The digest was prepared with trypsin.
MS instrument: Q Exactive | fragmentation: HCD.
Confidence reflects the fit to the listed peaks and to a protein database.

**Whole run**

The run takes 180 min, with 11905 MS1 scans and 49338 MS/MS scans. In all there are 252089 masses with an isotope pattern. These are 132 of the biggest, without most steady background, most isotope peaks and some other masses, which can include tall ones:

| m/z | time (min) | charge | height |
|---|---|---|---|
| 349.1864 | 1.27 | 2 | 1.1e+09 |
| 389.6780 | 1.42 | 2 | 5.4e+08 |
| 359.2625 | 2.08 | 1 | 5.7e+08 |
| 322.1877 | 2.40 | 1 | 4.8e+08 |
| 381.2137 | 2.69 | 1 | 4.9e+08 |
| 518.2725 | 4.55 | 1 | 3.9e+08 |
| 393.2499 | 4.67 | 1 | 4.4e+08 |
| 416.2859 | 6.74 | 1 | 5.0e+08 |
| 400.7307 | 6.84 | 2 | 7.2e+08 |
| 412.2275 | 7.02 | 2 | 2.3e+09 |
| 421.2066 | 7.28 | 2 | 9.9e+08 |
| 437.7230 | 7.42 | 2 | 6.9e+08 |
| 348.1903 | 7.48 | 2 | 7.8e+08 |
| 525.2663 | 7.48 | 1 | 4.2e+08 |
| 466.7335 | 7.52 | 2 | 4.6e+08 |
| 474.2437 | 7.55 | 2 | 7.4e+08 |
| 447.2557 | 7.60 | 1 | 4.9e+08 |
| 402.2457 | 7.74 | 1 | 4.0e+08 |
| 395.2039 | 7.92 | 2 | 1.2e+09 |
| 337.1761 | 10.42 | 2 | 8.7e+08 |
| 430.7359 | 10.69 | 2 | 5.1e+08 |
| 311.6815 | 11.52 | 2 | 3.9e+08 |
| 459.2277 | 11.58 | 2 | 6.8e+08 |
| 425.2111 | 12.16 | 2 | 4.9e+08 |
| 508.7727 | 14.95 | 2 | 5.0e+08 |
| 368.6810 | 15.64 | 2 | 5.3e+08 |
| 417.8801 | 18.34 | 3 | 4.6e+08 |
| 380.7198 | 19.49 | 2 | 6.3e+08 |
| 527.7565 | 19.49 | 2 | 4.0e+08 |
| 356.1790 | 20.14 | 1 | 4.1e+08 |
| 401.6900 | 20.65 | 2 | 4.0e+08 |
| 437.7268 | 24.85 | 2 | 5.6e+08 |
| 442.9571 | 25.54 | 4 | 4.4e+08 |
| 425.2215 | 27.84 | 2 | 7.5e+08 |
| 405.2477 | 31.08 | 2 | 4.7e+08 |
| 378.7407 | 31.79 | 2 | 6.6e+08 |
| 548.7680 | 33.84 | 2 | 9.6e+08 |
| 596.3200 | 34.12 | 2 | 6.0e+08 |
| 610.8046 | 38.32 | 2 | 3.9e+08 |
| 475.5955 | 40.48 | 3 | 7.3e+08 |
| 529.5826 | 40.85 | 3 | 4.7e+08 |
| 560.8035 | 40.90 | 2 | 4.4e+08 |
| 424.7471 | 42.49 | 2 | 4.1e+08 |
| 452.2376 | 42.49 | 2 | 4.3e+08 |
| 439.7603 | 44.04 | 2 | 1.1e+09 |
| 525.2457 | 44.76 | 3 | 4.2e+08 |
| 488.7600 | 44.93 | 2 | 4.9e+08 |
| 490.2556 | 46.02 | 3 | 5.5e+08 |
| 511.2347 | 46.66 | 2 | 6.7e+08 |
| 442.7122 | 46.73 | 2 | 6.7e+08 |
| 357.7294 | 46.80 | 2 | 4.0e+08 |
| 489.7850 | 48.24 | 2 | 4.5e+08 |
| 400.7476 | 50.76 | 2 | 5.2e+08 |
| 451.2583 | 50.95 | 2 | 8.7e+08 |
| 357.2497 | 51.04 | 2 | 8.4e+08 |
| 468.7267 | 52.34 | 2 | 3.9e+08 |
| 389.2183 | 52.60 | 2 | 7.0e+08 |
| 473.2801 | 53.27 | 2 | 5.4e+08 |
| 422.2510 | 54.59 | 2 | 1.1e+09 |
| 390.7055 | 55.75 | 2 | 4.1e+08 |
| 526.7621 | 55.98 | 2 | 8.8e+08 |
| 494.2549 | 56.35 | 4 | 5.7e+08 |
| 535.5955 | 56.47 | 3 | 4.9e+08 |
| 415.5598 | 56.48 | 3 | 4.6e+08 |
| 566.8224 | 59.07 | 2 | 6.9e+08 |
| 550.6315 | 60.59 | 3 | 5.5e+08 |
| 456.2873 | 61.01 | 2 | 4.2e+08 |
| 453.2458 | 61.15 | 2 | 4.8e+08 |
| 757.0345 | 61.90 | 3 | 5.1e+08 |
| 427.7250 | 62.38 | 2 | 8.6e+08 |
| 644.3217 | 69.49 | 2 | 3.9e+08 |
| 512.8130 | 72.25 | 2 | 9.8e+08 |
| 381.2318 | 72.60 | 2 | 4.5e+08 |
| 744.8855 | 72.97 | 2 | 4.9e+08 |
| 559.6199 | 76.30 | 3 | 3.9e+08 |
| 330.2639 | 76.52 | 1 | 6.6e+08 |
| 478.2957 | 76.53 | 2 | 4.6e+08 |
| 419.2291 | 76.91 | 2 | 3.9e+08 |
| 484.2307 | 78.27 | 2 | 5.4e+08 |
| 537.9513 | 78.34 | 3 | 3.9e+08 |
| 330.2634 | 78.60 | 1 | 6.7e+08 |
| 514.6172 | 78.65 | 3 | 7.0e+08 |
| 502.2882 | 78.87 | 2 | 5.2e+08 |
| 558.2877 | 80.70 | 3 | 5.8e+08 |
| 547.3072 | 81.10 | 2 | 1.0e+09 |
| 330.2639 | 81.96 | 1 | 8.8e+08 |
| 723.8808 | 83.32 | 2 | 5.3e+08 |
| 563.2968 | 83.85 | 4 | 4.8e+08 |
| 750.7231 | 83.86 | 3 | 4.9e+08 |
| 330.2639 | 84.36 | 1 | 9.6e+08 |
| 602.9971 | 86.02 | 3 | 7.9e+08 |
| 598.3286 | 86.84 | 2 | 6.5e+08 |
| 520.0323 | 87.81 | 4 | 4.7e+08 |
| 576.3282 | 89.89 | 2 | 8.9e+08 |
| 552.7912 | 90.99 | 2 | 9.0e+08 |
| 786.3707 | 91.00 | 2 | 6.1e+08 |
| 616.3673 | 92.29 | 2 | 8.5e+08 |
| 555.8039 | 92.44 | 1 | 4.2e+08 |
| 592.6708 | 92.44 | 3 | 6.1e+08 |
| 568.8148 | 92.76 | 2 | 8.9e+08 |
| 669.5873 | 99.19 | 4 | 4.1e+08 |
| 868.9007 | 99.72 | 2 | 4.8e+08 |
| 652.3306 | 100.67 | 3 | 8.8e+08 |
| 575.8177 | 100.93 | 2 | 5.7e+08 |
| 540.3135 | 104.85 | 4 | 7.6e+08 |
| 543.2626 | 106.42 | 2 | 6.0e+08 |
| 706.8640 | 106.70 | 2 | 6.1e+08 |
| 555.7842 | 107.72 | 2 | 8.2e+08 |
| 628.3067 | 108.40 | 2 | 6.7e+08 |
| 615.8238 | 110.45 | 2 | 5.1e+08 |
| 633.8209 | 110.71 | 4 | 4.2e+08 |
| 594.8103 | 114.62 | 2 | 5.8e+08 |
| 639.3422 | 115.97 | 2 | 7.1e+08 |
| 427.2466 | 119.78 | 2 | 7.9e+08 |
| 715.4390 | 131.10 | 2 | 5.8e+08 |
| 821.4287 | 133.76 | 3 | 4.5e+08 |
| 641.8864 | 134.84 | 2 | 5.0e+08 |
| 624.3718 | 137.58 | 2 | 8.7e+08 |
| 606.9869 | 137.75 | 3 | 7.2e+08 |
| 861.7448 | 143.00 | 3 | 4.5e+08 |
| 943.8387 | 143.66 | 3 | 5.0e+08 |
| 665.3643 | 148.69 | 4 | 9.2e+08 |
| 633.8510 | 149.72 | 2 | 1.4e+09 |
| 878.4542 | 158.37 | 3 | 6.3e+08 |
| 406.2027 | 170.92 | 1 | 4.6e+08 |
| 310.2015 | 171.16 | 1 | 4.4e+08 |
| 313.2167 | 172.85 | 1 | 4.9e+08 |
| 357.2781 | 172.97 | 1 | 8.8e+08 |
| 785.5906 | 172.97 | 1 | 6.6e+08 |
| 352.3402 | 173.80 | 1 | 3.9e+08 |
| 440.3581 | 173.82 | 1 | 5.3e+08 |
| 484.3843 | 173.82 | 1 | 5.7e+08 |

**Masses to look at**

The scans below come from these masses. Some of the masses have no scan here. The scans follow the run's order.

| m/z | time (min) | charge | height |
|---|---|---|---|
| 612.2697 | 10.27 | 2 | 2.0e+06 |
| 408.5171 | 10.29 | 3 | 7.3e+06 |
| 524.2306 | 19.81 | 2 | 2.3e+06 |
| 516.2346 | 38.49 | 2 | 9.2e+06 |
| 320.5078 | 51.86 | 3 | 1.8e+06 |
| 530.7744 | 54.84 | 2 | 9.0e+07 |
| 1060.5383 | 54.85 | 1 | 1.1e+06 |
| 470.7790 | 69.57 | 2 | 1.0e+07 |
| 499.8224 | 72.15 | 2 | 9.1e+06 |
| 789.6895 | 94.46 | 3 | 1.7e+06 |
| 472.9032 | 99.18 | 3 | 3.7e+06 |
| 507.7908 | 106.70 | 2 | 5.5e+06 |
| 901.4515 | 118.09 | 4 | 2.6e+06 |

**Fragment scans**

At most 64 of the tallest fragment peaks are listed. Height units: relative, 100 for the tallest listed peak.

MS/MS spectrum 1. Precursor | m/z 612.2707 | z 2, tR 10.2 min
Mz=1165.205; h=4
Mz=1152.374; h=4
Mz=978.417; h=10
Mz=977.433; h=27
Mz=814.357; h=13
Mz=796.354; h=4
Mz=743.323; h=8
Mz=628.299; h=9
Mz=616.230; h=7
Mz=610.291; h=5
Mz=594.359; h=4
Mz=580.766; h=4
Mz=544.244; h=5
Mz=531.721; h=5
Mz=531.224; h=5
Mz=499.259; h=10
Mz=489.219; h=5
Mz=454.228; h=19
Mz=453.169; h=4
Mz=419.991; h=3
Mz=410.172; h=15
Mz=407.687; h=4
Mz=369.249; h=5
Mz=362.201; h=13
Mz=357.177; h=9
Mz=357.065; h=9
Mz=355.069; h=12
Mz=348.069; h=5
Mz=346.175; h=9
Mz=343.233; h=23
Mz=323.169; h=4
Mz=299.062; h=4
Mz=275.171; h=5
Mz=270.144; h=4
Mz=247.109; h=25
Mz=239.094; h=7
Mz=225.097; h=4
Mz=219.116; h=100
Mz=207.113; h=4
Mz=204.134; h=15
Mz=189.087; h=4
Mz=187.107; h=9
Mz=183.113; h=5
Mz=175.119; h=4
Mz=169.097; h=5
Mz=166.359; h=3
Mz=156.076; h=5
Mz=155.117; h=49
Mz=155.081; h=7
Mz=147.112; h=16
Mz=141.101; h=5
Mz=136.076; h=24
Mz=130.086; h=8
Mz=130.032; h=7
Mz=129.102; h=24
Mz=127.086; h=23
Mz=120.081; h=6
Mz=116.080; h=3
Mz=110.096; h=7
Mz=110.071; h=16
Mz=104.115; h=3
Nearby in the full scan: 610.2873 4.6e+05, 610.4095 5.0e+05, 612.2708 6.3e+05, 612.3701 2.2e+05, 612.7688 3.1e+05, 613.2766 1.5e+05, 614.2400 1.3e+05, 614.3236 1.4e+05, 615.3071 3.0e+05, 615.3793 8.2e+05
Candidate: M[+15.9949]VYADEHSAGK
ID confidence: firm
Annotation: y1+ at 147.112, y2+ at 204.134, y3+ at 275.171, y4+ at 362.201, y5+ at 499.259, y6+ at 628.299, y7+ at 743.323, y8+ at 814.357, y8++ at 407.687, y9+ at 977.433, y9++ at 489.219, b2+ at 247.109, b3+ at 410.172, y1-H2O+ at 129.102, y1-NH3+ at 130.086, y2-NH3+ at 187.107, y6-H2O+ at 610.291, y8-H2O+ at 796.354, b2-CH4SO+ at 183.113, b3-CH4SO+ at 346.175, a2+ at 219.116, internal-HS at 225.097, internal-ADEH at 453.169, imm H at 110.071, imm Y at 136.076

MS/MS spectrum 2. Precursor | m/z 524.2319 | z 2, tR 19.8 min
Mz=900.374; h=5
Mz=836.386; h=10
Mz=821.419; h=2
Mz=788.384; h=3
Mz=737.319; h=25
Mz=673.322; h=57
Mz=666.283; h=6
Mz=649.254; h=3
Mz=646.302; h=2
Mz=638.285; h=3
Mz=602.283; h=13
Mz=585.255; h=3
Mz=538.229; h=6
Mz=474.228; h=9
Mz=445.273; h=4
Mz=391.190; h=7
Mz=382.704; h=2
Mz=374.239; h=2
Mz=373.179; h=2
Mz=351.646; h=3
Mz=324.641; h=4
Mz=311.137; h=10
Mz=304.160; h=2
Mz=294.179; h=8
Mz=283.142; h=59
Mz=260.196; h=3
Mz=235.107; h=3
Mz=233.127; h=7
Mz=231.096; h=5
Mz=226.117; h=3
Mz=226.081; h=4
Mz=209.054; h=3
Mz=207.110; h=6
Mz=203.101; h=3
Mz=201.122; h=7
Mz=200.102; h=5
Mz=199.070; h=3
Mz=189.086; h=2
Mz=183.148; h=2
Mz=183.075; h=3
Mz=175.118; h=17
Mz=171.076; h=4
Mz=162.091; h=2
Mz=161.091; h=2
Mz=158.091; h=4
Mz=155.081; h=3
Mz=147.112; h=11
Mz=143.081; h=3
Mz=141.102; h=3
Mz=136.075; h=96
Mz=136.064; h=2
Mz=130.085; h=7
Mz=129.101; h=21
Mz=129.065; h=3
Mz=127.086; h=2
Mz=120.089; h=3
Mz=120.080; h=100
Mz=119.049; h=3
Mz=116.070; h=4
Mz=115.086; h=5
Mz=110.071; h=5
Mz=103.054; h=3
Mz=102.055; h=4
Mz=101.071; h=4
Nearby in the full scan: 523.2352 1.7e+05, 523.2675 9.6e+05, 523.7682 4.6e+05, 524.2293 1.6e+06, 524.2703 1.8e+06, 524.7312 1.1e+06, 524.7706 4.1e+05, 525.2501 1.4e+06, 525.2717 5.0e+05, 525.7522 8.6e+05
Candidate: FYAQM[+15.9949]SER
ID confidence: firm
Annotation: y1+ at 175.118, y2+ at 304.160, y3+ at 391.190, y4+ at 538.229, y5+ at 666.283, y6+ at 737.319, y7+ at 900.374, b2+ at 311.137, y1-NH3+ at 158.091, y3-H2O+ at 373.179, y4-CH4SO+ at 474.228, y5-CH4SO+ at 602.283, y5-NH3+ at 649.254, y5-H2O++ at 324.641, y6-CH4SO+ at 673.322, y7-CH4SO+ at 836.386, a2+ at 283.142, internal-AQ at 200.102, internal-YA-CO at 207.110, internal-YA at 235.107, imm Q at 101.071, imm E at 102.055, imm F at 120.080, imm Y at 136.075

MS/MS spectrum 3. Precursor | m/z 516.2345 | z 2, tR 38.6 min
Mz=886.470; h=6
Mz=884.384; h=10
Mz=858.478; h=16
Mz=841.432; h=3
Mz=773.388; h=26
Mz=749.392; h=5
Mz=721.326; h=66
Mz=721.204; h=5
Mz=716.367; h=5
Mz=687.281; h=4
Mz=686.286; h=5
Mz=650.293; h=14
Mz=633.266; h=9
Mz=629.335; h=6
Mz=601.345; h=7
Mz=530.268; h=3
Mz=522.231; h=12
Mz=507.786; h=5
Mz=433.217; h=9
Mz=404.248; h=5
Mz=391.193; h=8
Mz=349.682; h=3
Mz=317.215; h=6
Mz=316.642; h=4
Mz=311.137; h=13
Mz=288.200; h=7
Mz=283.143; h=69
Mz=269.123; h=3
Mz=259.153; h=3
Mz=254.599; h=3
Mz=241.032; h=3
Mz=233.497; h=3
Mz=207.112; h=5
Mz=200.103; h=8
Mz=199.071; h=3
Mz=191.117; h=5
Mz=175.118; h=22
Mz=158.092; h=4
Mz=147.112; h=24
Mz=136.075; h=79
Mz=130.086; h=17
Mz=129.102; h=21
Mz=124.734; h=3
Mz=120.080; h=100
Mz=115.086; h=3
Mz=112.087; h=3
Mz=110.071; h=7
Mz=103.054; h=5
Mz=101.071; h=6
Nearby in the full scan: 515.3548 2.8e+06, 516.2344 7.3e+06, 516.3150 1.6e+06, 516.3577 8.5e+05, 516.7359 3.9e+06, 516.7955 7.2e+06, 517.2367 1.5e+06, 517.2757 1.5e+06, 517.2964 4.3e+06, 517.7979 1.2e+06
Relative to scan 2, this peptide measures about 15.99 Da lighter. The peaks in common include that scan's b2+, y1+ and y3+. Shifted by that mass: scan 2's y4+ to 522.231, y5+ to 650.293, y6+ to 721.326, y7+ to 884.384.
Candidate: FYAQMSER
ID confidence: firm
Annotation: y1+ at 175.118, y3+ at 391.193, y4+ at 522.231, y5+ at 650.293, y6+ at 721.326, y7+ at 884.384, b2+ at 311.137, y1-NH3+ at 158.092, y5-NH3+ at 633.266, y5-H2O++ at 316.642, a2+ at 283.143, internal-AQ at 200.103, imm Q at 101.071, imm R-NH3 at 112.087, imm F at 120.080, imm Y at 136.075

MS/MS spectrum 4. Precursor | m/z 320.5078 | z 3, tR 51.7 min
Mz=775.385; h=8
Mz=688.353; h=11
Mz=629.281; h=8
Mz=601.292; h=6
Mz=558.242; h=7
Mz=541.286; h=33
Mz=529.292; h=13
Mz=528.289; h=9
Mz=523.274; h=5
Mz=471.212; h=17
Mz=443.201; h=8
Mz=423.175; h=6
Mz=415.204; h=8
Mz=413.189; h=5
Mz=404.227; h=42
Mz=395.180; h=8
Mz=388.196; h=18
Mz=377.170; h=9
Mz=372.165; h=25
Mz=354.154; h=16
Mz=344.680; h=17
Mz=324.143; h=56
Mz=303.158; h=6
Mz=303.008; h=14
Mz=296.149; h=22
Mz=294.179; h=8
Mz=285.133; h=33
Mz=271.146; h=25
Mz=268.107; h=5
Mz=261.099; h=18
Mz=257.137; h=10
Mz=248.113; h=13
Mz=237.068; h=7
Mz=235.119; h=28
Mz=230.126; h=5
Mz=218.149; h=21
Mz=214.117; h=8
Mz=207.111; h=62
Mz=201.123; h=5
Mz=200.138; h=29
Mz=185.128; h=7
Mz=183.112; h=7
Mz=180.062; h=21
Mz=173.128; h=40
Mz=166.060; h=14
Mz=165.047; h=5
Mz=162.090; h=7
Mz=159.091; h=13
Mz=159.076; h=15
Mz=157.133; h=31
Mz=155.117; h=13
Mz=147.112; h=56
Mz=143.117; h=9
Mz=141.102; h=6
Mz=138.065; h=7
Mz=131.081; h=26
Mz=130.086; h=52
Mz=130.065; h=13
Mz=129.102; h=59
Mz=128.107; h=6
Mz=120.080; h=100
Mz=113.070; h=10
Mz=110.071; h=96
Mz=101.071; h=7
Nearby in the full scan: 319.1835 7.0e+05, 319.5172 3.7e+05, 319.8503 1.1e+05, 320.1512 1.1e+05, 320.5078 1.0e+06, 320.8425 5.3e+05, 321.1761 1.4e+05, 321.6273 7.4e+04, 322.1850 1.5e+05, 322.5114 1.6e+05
Candidate: LASFHWAK
ID confidence: firm
Annotation: y1+ at 147.112, y2+ at 218.149, y3+ at 404.227, y4+ at 541.286, y4++ at 271.146, y5+ at 688.353, y5++ at 344.680, y6+ at 775.385, y6++ at 388.196, b2+ at 185.128, y1-H2O+ at 129.102, y1-NH3+ at 130.086, y2-H2O+ at 200.138, y2-NH3+ at 201.123, y4-H2O+ at 523.274, y7-NH3++ at 415.204, a2+ at 157.133, internal-AS-CO at 131.081, internal-AS at 159.076, internal-FH-CO at 257.137, internal-FH at 285.133, internal-HW-CO at 296.149, internal-HW at 324.143, internal-SFH-H2O at 354.154, internal-SFH at 372.165, internal-HWA at 395.180, internal-ASFH at 443.201, internal-FHW at 471.212, internal-SFHW at 558.242, imm H at 110.071, imm F at 120.080, imm W at 159.091

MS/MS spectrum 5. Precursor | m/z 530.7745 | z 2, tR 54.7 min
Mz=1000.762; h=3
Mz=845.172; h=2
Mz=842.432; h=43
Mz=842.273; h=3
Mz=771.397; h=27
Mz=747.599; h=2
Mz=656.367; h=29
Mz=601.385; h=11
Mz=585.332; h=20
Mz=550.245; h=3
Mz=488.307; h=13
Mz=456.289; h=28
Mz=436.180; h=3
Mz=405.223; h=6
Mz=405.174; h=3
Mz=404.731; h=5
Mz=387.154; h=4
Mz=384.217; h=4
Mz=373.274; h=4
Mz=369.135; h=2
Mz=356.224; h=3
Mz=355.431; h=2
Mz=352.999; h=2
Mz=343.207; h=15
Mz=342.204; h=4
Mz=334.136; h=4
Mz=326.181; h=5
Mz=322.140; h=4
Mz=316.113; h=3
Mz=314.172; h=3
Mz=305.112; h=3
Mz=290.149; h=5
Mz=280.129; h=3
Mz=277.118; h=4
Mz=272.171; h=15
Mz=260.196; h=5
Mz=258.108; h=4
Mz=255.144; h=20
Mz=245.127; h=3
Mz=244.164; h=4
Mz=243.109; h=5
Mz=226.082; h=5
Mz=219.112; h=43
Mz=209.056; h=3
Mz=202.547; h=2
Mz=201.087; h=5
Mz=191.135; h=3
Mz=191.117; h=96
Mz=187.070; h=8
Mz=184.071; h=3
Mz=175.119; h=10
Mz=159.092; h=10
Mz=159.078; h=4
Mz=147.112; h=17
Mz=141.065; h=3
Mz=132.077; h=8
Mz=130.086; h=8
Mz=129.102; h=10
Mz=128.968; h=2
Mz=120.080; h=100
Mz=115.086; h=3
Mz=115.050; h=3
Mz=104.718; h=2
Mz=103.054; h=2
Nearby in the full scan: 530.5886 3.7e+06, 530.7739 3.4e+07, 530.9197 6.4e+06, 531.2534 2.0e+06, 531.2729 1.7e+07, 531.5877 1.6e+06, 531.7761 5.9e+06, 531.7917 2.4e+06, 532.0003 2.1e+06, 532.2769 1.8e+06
Candidate: AFADAEIAPR
ID confidence: firm
Annotation: y1+ at 175.119, y2+ at 272.171, y3+ at 343.207, y4+ at 456.289, y5+ at 585.332, y6+ at 656.367, y7+ at 771.397, y8+ at 842.432, b2+ at 219.112, b3+ at 290.149, b4+ at 405.174, y2-NH3+ at 255.144, y3-NH3+ at 326.181, a2+ at 191.117, internal-AD at 187.070, internal-AE at 201.087, internal-ADA at 258.108, internal-AEI at 314.172, internal-DAE at 316.113, internal-FAD at 334.136, imm F at 120.080

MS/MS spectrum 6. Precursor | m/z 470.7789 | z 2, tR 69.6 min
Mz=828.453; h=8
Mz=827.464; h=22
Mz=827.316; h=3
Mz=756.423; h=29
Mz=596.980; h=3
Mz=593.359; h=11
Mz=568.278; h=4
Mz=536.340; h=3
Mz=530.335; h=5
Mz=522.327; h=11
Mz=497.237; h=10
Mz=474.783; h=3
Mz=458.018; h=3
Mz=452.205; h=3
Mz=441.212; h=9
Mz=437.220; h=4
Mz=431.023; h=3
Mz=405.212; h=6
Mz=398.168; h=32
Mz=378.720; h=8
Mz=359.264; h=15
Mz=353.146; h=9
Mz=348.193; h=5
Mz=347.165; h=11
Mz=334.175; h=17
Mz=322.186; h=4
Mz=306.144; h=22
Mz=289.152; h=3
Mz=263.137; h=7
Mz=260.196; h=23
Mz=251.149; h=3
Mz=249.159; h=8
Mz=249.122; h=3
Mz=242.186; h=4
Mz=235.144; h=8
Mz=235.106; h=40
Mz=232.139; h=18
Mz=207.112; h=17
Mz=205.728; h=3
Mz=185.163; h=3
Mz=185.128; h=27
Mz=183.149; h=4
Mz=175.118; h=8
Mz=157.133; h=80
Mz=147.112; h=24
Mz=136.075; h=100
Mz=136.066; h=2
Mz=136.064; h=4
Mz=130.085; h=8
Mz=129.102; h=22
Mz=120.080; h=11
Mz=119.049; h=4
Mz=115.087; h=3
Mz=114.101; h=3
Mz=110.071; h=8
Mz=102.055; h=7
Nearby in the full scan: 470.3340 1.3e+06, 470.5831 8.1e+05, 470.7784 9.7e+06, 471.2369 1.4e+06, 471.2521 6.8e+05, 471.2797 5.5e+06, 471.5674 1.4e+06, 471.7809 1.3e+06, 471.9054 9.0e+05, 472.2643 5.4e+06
Candidate: IAYAYVLK
ID confidence: firm
Annotation: y1+ at 147.112, y2+ at 260.196, y3+ at 359.264, y4+ at 522.327, y5+ at 593.359, y6+ at 756.423, y6++ at 378.720, y7+ at 827.464, b2+ at 185.128, b3+ at 348.193, y1-H2O+ at 129.102, y1-NH3+ at 130.085, y2-H2O+ at 242.186, a2+ at 157.133, internal-AY-CO at 207.112, internal-AY at 235.106, internal-YV-CO at 235.144, internal-YV at 263.137, internal-AYA at 306.144, internal-AYV at 334.175, internal-YAY at 398.168, internal-YAYV at 497.237, imm Y at 136.075

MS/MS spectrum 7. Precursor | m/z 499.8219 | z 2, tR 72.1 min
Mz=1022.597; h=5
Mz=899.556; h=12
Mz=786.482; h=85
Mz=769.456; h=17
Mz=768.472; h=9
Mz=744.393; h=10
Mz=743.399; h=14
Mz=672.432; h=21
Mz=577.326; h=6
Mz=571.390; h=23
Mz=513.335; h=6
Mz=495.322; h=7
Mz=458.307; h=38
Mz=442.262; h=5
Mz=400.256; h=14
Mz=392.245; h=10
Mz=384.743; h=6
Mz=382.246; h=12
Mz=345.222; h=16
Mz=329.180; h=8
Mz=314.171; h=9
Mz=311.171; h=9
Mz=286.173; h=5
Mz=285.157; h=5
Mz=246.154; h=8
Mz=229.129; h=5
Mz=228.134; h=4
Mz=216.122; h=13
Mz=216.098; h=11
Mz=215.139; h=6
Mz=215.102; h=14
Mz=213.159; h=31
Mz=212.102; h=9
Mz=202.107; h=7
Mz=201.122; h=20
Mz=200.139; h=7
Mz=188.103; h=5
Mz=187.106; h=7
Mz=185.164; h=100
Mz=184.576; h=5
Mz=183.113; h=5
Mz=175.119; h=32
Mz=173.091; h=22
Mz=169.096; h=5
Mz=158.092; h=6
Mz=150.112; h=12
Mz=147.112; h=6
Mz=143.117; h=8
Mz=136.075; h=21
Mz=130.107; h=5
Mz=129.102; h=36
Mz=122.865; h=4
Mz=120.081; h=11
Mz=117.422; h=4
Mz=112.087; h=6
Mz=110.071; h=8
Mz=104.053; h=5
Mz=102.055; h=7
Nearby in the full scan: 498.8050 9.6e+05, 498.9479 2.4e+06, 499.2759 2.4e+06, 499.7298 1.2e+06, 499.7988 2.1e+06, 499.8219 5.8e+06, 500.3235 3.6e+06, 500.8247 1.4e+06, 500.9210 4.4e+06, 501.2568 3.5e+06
Candidate: VLNTLLVAR
ID confidence: firm
Annotation: y1+ at 175.119, y2+ at 246.154, y3+ at 345.222, y4+ at 458.307, y5+ at 571.390, y6+ at 672.432, y7+ at 786.482, y8+ at 899.556, b2+ at 213.159, y1-NH3+ at 158.092, y2-NH3+ at 229.129, y7-H2O+ at 768.472, y7-NH3+ at 769.456, y7-H2O++ at 384.743, a2+ at 185.164, internal-NT-CO at 188.103, internal-LN-CO at 200.139, internal-TL at 215.139, internal-NT at 216.098, internal-LN at 228.134, internal-LNT-H2O at 311.171, internal-LNT at 329.180, internal-LNTL at 442.262, imm R-NH3 at 112.087

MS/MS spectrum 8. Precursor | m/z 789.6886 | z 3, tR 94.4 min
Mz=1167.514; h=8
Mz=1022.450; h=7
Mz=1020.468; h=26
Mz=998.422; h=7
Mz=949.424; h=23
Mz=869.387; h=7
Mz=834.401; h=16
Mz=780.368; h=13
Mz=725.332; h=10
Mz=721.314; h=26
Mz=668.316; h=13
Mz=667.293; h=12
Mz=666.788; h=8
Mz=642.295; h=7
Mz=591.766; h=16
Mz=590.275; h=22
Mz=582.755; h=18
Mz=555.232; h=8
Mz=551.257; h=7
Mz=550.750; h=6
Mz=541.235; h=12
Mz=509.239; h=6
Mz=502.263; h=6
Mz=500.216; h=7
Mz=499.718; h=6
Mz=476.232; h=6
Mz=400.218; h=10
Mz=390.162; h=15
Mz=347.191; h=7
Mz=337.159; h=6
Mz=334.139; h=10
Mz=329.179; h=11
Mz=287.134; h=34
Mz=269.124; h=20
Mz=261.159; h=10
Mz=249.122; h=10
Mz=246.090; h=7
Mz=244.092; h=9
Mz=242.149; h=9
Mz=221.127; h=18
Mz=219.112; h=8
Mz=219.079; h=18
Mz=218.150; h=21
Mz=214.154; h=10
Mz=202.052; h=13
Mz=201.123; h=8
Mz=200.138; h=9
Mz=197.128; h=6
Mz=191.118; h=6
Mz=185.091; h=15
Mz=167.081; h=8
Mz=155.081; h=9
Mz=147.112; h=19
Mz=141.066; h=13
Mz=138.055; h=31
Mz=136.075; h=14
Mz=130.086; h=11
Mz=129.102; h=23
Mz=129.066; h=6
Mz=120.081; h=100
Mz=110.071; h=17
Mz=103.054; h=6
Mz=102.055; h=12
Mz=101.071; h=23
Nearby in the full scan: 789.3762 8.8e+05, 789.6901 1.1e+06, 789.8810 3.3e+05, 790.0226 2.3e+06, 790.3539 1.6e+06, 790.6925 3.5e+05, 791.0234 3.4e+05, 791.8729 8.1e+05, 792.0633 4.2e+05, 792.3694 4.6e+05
Candidate: AM[+15.9949]AQHIGGSETTFADLMNEEAK
ID confidence: firm
Annotation: y1+ at 147.112, y2+ at 218.150, y3+ at 347.191, y4+ at 476.232, y5+ at 590.275, y6+ at 721.314, y7+ at 834.401, y8+ at 949.424, y9+ at 1020.468, y10+ at 1167.514, b2+ at 219.079, b5+ at 555.232, b6+ at 668.316, b7+ at 725.332, b9+ at 869.387, b10+ at 998.422, b10++ at 499.718, y1-H2O+ at 129.102, y1-NH3+ at 130.086, y2-H2O+ at 200.138, y2-NH3+ at 201.123, y3-H2O+ at 329.179, b2-CH4SO+ at 155.081, b11-H2O++ at 541.235, b12-H2O++ at 591.766, internal-FA-CO at 191.118, internal-FA at 219.112, internal-TF-CO at 221.127, internal-NE at 244.092, internal-MN at 246.090, internal-TF at 249.122, internal-FAD at 334.139, internal-AQH at 337.159, imm Q at 101.071, imm E at 102.055, imm H at 110.071, imm F at 120.081, b10++ 13C at 500.216

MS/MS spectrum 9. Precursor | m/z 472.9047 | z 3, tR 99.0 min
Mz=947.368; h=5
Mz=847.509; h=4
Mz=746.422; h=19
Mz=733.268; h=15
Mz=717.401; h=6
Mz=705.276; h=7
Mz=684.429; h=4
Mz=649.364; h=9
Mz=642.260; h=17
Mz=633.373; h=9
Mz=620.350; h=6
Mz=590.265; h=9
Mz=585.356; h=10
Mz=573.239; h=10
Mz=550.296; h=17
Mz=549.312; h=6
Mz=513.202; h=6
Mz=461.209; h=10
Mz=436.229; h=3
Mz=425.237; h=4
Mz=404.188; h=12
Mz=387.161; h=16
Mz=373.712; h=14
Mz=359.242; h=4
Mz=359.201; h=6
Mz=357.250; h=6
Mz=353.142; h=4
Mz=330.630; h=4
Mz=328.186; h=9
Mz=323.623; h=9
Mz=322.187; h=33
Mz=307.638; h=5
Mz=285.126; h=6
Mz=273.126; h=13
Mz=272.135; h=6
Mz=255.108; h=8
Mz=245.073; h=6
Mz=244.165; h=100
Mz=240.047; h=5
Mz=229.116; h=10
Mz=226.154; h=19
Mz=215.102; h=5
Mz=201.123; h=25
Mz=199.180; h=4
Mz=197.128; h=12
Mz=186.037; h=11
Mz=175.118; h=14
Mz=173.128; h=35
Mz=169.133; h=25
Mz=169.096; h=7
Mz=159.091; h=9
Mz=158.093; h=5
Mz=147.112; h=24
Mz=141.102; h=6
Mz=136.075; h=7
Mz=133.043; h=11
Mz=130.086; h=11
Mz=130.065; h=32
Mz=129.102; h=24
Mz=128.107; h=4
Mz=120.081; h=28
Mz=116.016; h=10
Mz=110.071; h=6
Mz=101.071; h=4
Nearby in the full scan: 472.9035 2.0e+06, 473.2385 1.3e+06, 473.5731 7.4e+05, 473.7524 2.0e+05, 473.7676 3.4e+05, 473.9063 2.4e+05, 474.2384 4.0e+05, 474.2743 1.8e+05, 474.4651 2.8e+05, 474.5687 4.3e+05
Candidate: DRDWC[+57.0215]VDLIPK
ID confidence: firm
Annotation: y1+ at 147.112, y2+ at 244.165, y3+ at 357.250, y5+ at 585.356, y6+ at 684.429, b2+ at 272.135, b3+ at 387.161, b4+ at 573.239, b5+ at 733.268, b7+ at 947.368, y1-H2O+ at 129.102, y1-NH3+ at 130.086, y2-H2O+ at 226.154, b2-NH3+ at 255.108, a5+ at 705.276, internal-VDL at 328.186, imm C(cam) at 133.043, imm W at 159.091

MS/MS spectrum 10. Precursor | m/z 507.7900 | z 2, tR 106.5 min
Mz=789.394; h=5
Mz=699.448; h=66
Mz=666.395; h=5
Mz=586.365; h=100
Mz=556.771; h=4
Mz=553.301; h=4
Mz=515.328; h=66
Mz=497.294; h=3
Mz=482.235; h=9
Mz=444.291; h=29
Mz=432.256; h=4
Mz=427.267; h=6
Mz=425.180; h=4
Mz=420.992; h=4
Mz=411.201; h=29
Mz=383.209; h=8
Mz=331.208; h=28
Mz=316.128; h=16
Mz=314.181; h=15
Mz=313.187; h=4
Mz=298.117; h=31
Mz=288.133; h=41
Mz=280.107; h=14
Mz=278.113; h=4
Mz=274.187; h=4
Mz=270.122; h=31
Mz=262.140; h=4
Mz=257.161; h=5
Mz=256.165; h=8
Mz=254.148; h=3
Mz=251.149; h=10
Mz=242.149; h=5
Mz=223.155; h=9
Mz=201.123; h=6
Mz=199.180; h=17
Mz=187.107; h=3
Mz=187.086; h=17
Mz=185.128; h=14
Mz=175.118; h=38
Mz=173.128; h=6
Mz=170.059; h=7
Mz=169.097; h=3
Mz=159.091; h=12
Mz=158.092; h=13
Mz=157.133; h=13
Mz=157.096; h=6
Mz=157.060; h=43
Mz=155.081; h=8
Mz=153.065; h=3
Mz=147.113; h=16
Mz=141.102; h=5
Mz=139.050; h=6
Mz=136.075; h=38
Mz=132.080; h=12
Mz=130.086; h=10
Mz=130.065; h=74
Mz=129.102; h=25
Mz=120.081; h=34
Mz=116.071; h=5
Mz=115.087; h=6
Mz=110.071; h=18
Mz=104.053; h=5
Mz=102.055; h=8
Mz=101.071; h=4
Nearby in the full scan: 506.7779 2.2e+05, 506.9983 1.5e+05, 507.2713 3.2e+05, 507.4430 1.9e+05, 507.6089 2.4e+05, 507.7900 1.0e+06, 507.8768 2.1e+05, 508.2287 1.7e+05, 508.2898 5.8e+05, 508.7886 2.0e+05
Candidate: EWLAALGVR
ID confidence: firm
Annotation: y1+ at 175.118, y2+ at 274.187, y3+ at 331.208, y4+ at 444.291, y5+ at 515.328, y6+ at 586.365, y7+ at 699.448, b2+ at 316.128, y1-NH3+ at 158.092, y2-NH3+ at 257.161, y3-NH3+ at 314.181, y4-NH3+ at 427.267, b2-H2O+ at 298.117, b3-H2O+ at 411.201, b4-H2O+ at 482.235, a1+ at 102.055, a2+ at 288.133, internal-GV-CO at 129.102, internal-GV at 157.096, internal-LA-CO at 157.133, internal-LA at 185.128, internal-ALG at 242.149, internal-LAA at 256.165, internal-AALG at 313.187, imm W at 159.091

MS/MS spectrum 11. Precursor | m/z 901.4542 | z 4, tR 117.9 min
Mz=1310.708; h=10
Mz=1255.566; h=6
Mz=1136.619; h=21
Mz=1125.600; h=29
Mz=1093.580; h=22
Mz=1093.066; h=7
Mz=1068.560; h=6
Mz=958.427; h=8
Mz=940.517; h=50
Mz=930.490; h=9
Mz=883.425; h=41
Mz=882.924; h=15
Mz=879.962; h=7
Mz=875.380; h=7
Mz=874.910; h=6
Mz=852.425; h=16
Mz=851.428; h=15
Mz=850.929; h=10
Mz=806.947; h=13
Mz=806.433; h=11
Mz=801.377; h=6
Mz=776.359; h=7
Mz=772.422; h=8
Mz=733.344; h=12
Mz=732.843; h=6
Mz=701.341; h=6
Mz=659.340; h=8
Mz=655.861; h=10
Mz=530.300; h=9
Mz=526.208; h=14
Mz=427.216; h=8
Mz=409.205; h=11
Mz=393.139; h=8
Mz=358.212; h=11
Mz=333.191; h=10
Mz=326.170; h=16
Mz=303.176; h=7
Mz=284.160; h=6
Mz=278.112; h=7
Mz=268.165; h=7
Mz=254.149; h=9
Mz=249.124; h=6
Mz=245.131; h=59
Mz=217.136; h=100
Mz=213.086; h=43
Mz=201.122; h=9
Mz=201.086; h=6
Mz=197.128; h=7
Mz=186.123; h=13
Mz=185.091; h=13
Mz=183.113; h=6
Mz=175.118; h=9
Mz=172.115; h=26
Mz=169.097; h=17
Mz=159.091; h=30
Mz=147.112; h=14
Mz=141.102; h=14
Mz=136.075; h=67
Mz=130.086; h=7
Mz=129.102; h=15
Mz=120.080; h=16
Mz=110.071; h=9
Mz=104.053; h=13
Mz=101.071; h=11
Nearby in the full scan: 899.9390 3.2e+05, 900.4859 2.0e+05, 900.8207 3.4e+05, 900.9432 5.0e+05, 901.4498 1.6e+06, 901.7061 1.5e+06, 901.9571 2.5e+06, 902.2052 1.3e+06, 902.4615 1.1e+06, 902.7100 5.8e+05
Candidate: MIIWGNHSSTQYPDLTFTTVK[+57.0215]GQPALEQVQR
ID confidence: good
Annotation: y1+ at 175.118, y2+ at 303.176, y4+ at 530.300, y5+ at 659.340, y6+ at 772.422, y8+ at 940.517, y9+ at 1068.560, y10+ at 1125.600, y11+ at 1310.708, y11++ at 655.861, y14++ at 806.433, y15++ at 879.962, y16++ at 930.490, y19++ at 1093.066, b2+ at 245.131, b3+ at 358.212, b7+ at 852.425, b11+ at 1255.566, a2+ at 217.136, internal-PA-CO at 141.102, internal-PA at 169.097, internal-TV-H2O at 183.113, internal-PD-CO at 185.091, internal-TV at 201.122, internal-PD at 213.086, internal-PDL at 326.170, internal-PDLT at 427.216, imm Q at 101.071, imm M at 104.053, imm H at 110.071, imm F at 120.080, imm Y at 136.075, imm W at 159.091

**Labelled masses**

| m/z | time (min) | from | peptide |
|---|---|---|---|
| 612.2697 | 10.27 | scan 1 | M[+15.9949]VYADEHSAGK |
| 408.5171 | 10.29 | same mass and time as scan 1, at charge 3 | M[+15.9949]VYADEHSAGK |
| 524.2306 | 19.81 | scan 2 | FYAQM[+15.9949]SER |
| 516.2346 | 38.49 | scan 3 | FYAQMSER |
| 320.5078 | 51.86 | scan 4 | LASFHWAK |
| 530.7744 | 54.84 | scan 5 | AFADAEIAPR |
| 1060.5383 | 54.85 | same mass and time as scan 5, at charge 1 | AFADAEIAPR |
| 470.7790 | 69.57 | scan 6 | IAYAYVLK |
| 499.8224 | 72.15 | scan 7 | VLNTLLVAR |
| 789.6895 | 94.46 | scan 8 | AM[+15.9949]AQHIGGSETTFADLMNEEAK |
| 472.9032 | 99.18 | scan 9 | DRDWC[+57.0215]VDLIPK |
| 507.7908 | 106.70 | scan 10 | EWLAALGVR |
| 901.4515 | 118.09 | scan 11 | MIIWGNHSSTQYPDLTFTTVK[+57.0215]GQPALEQVQR |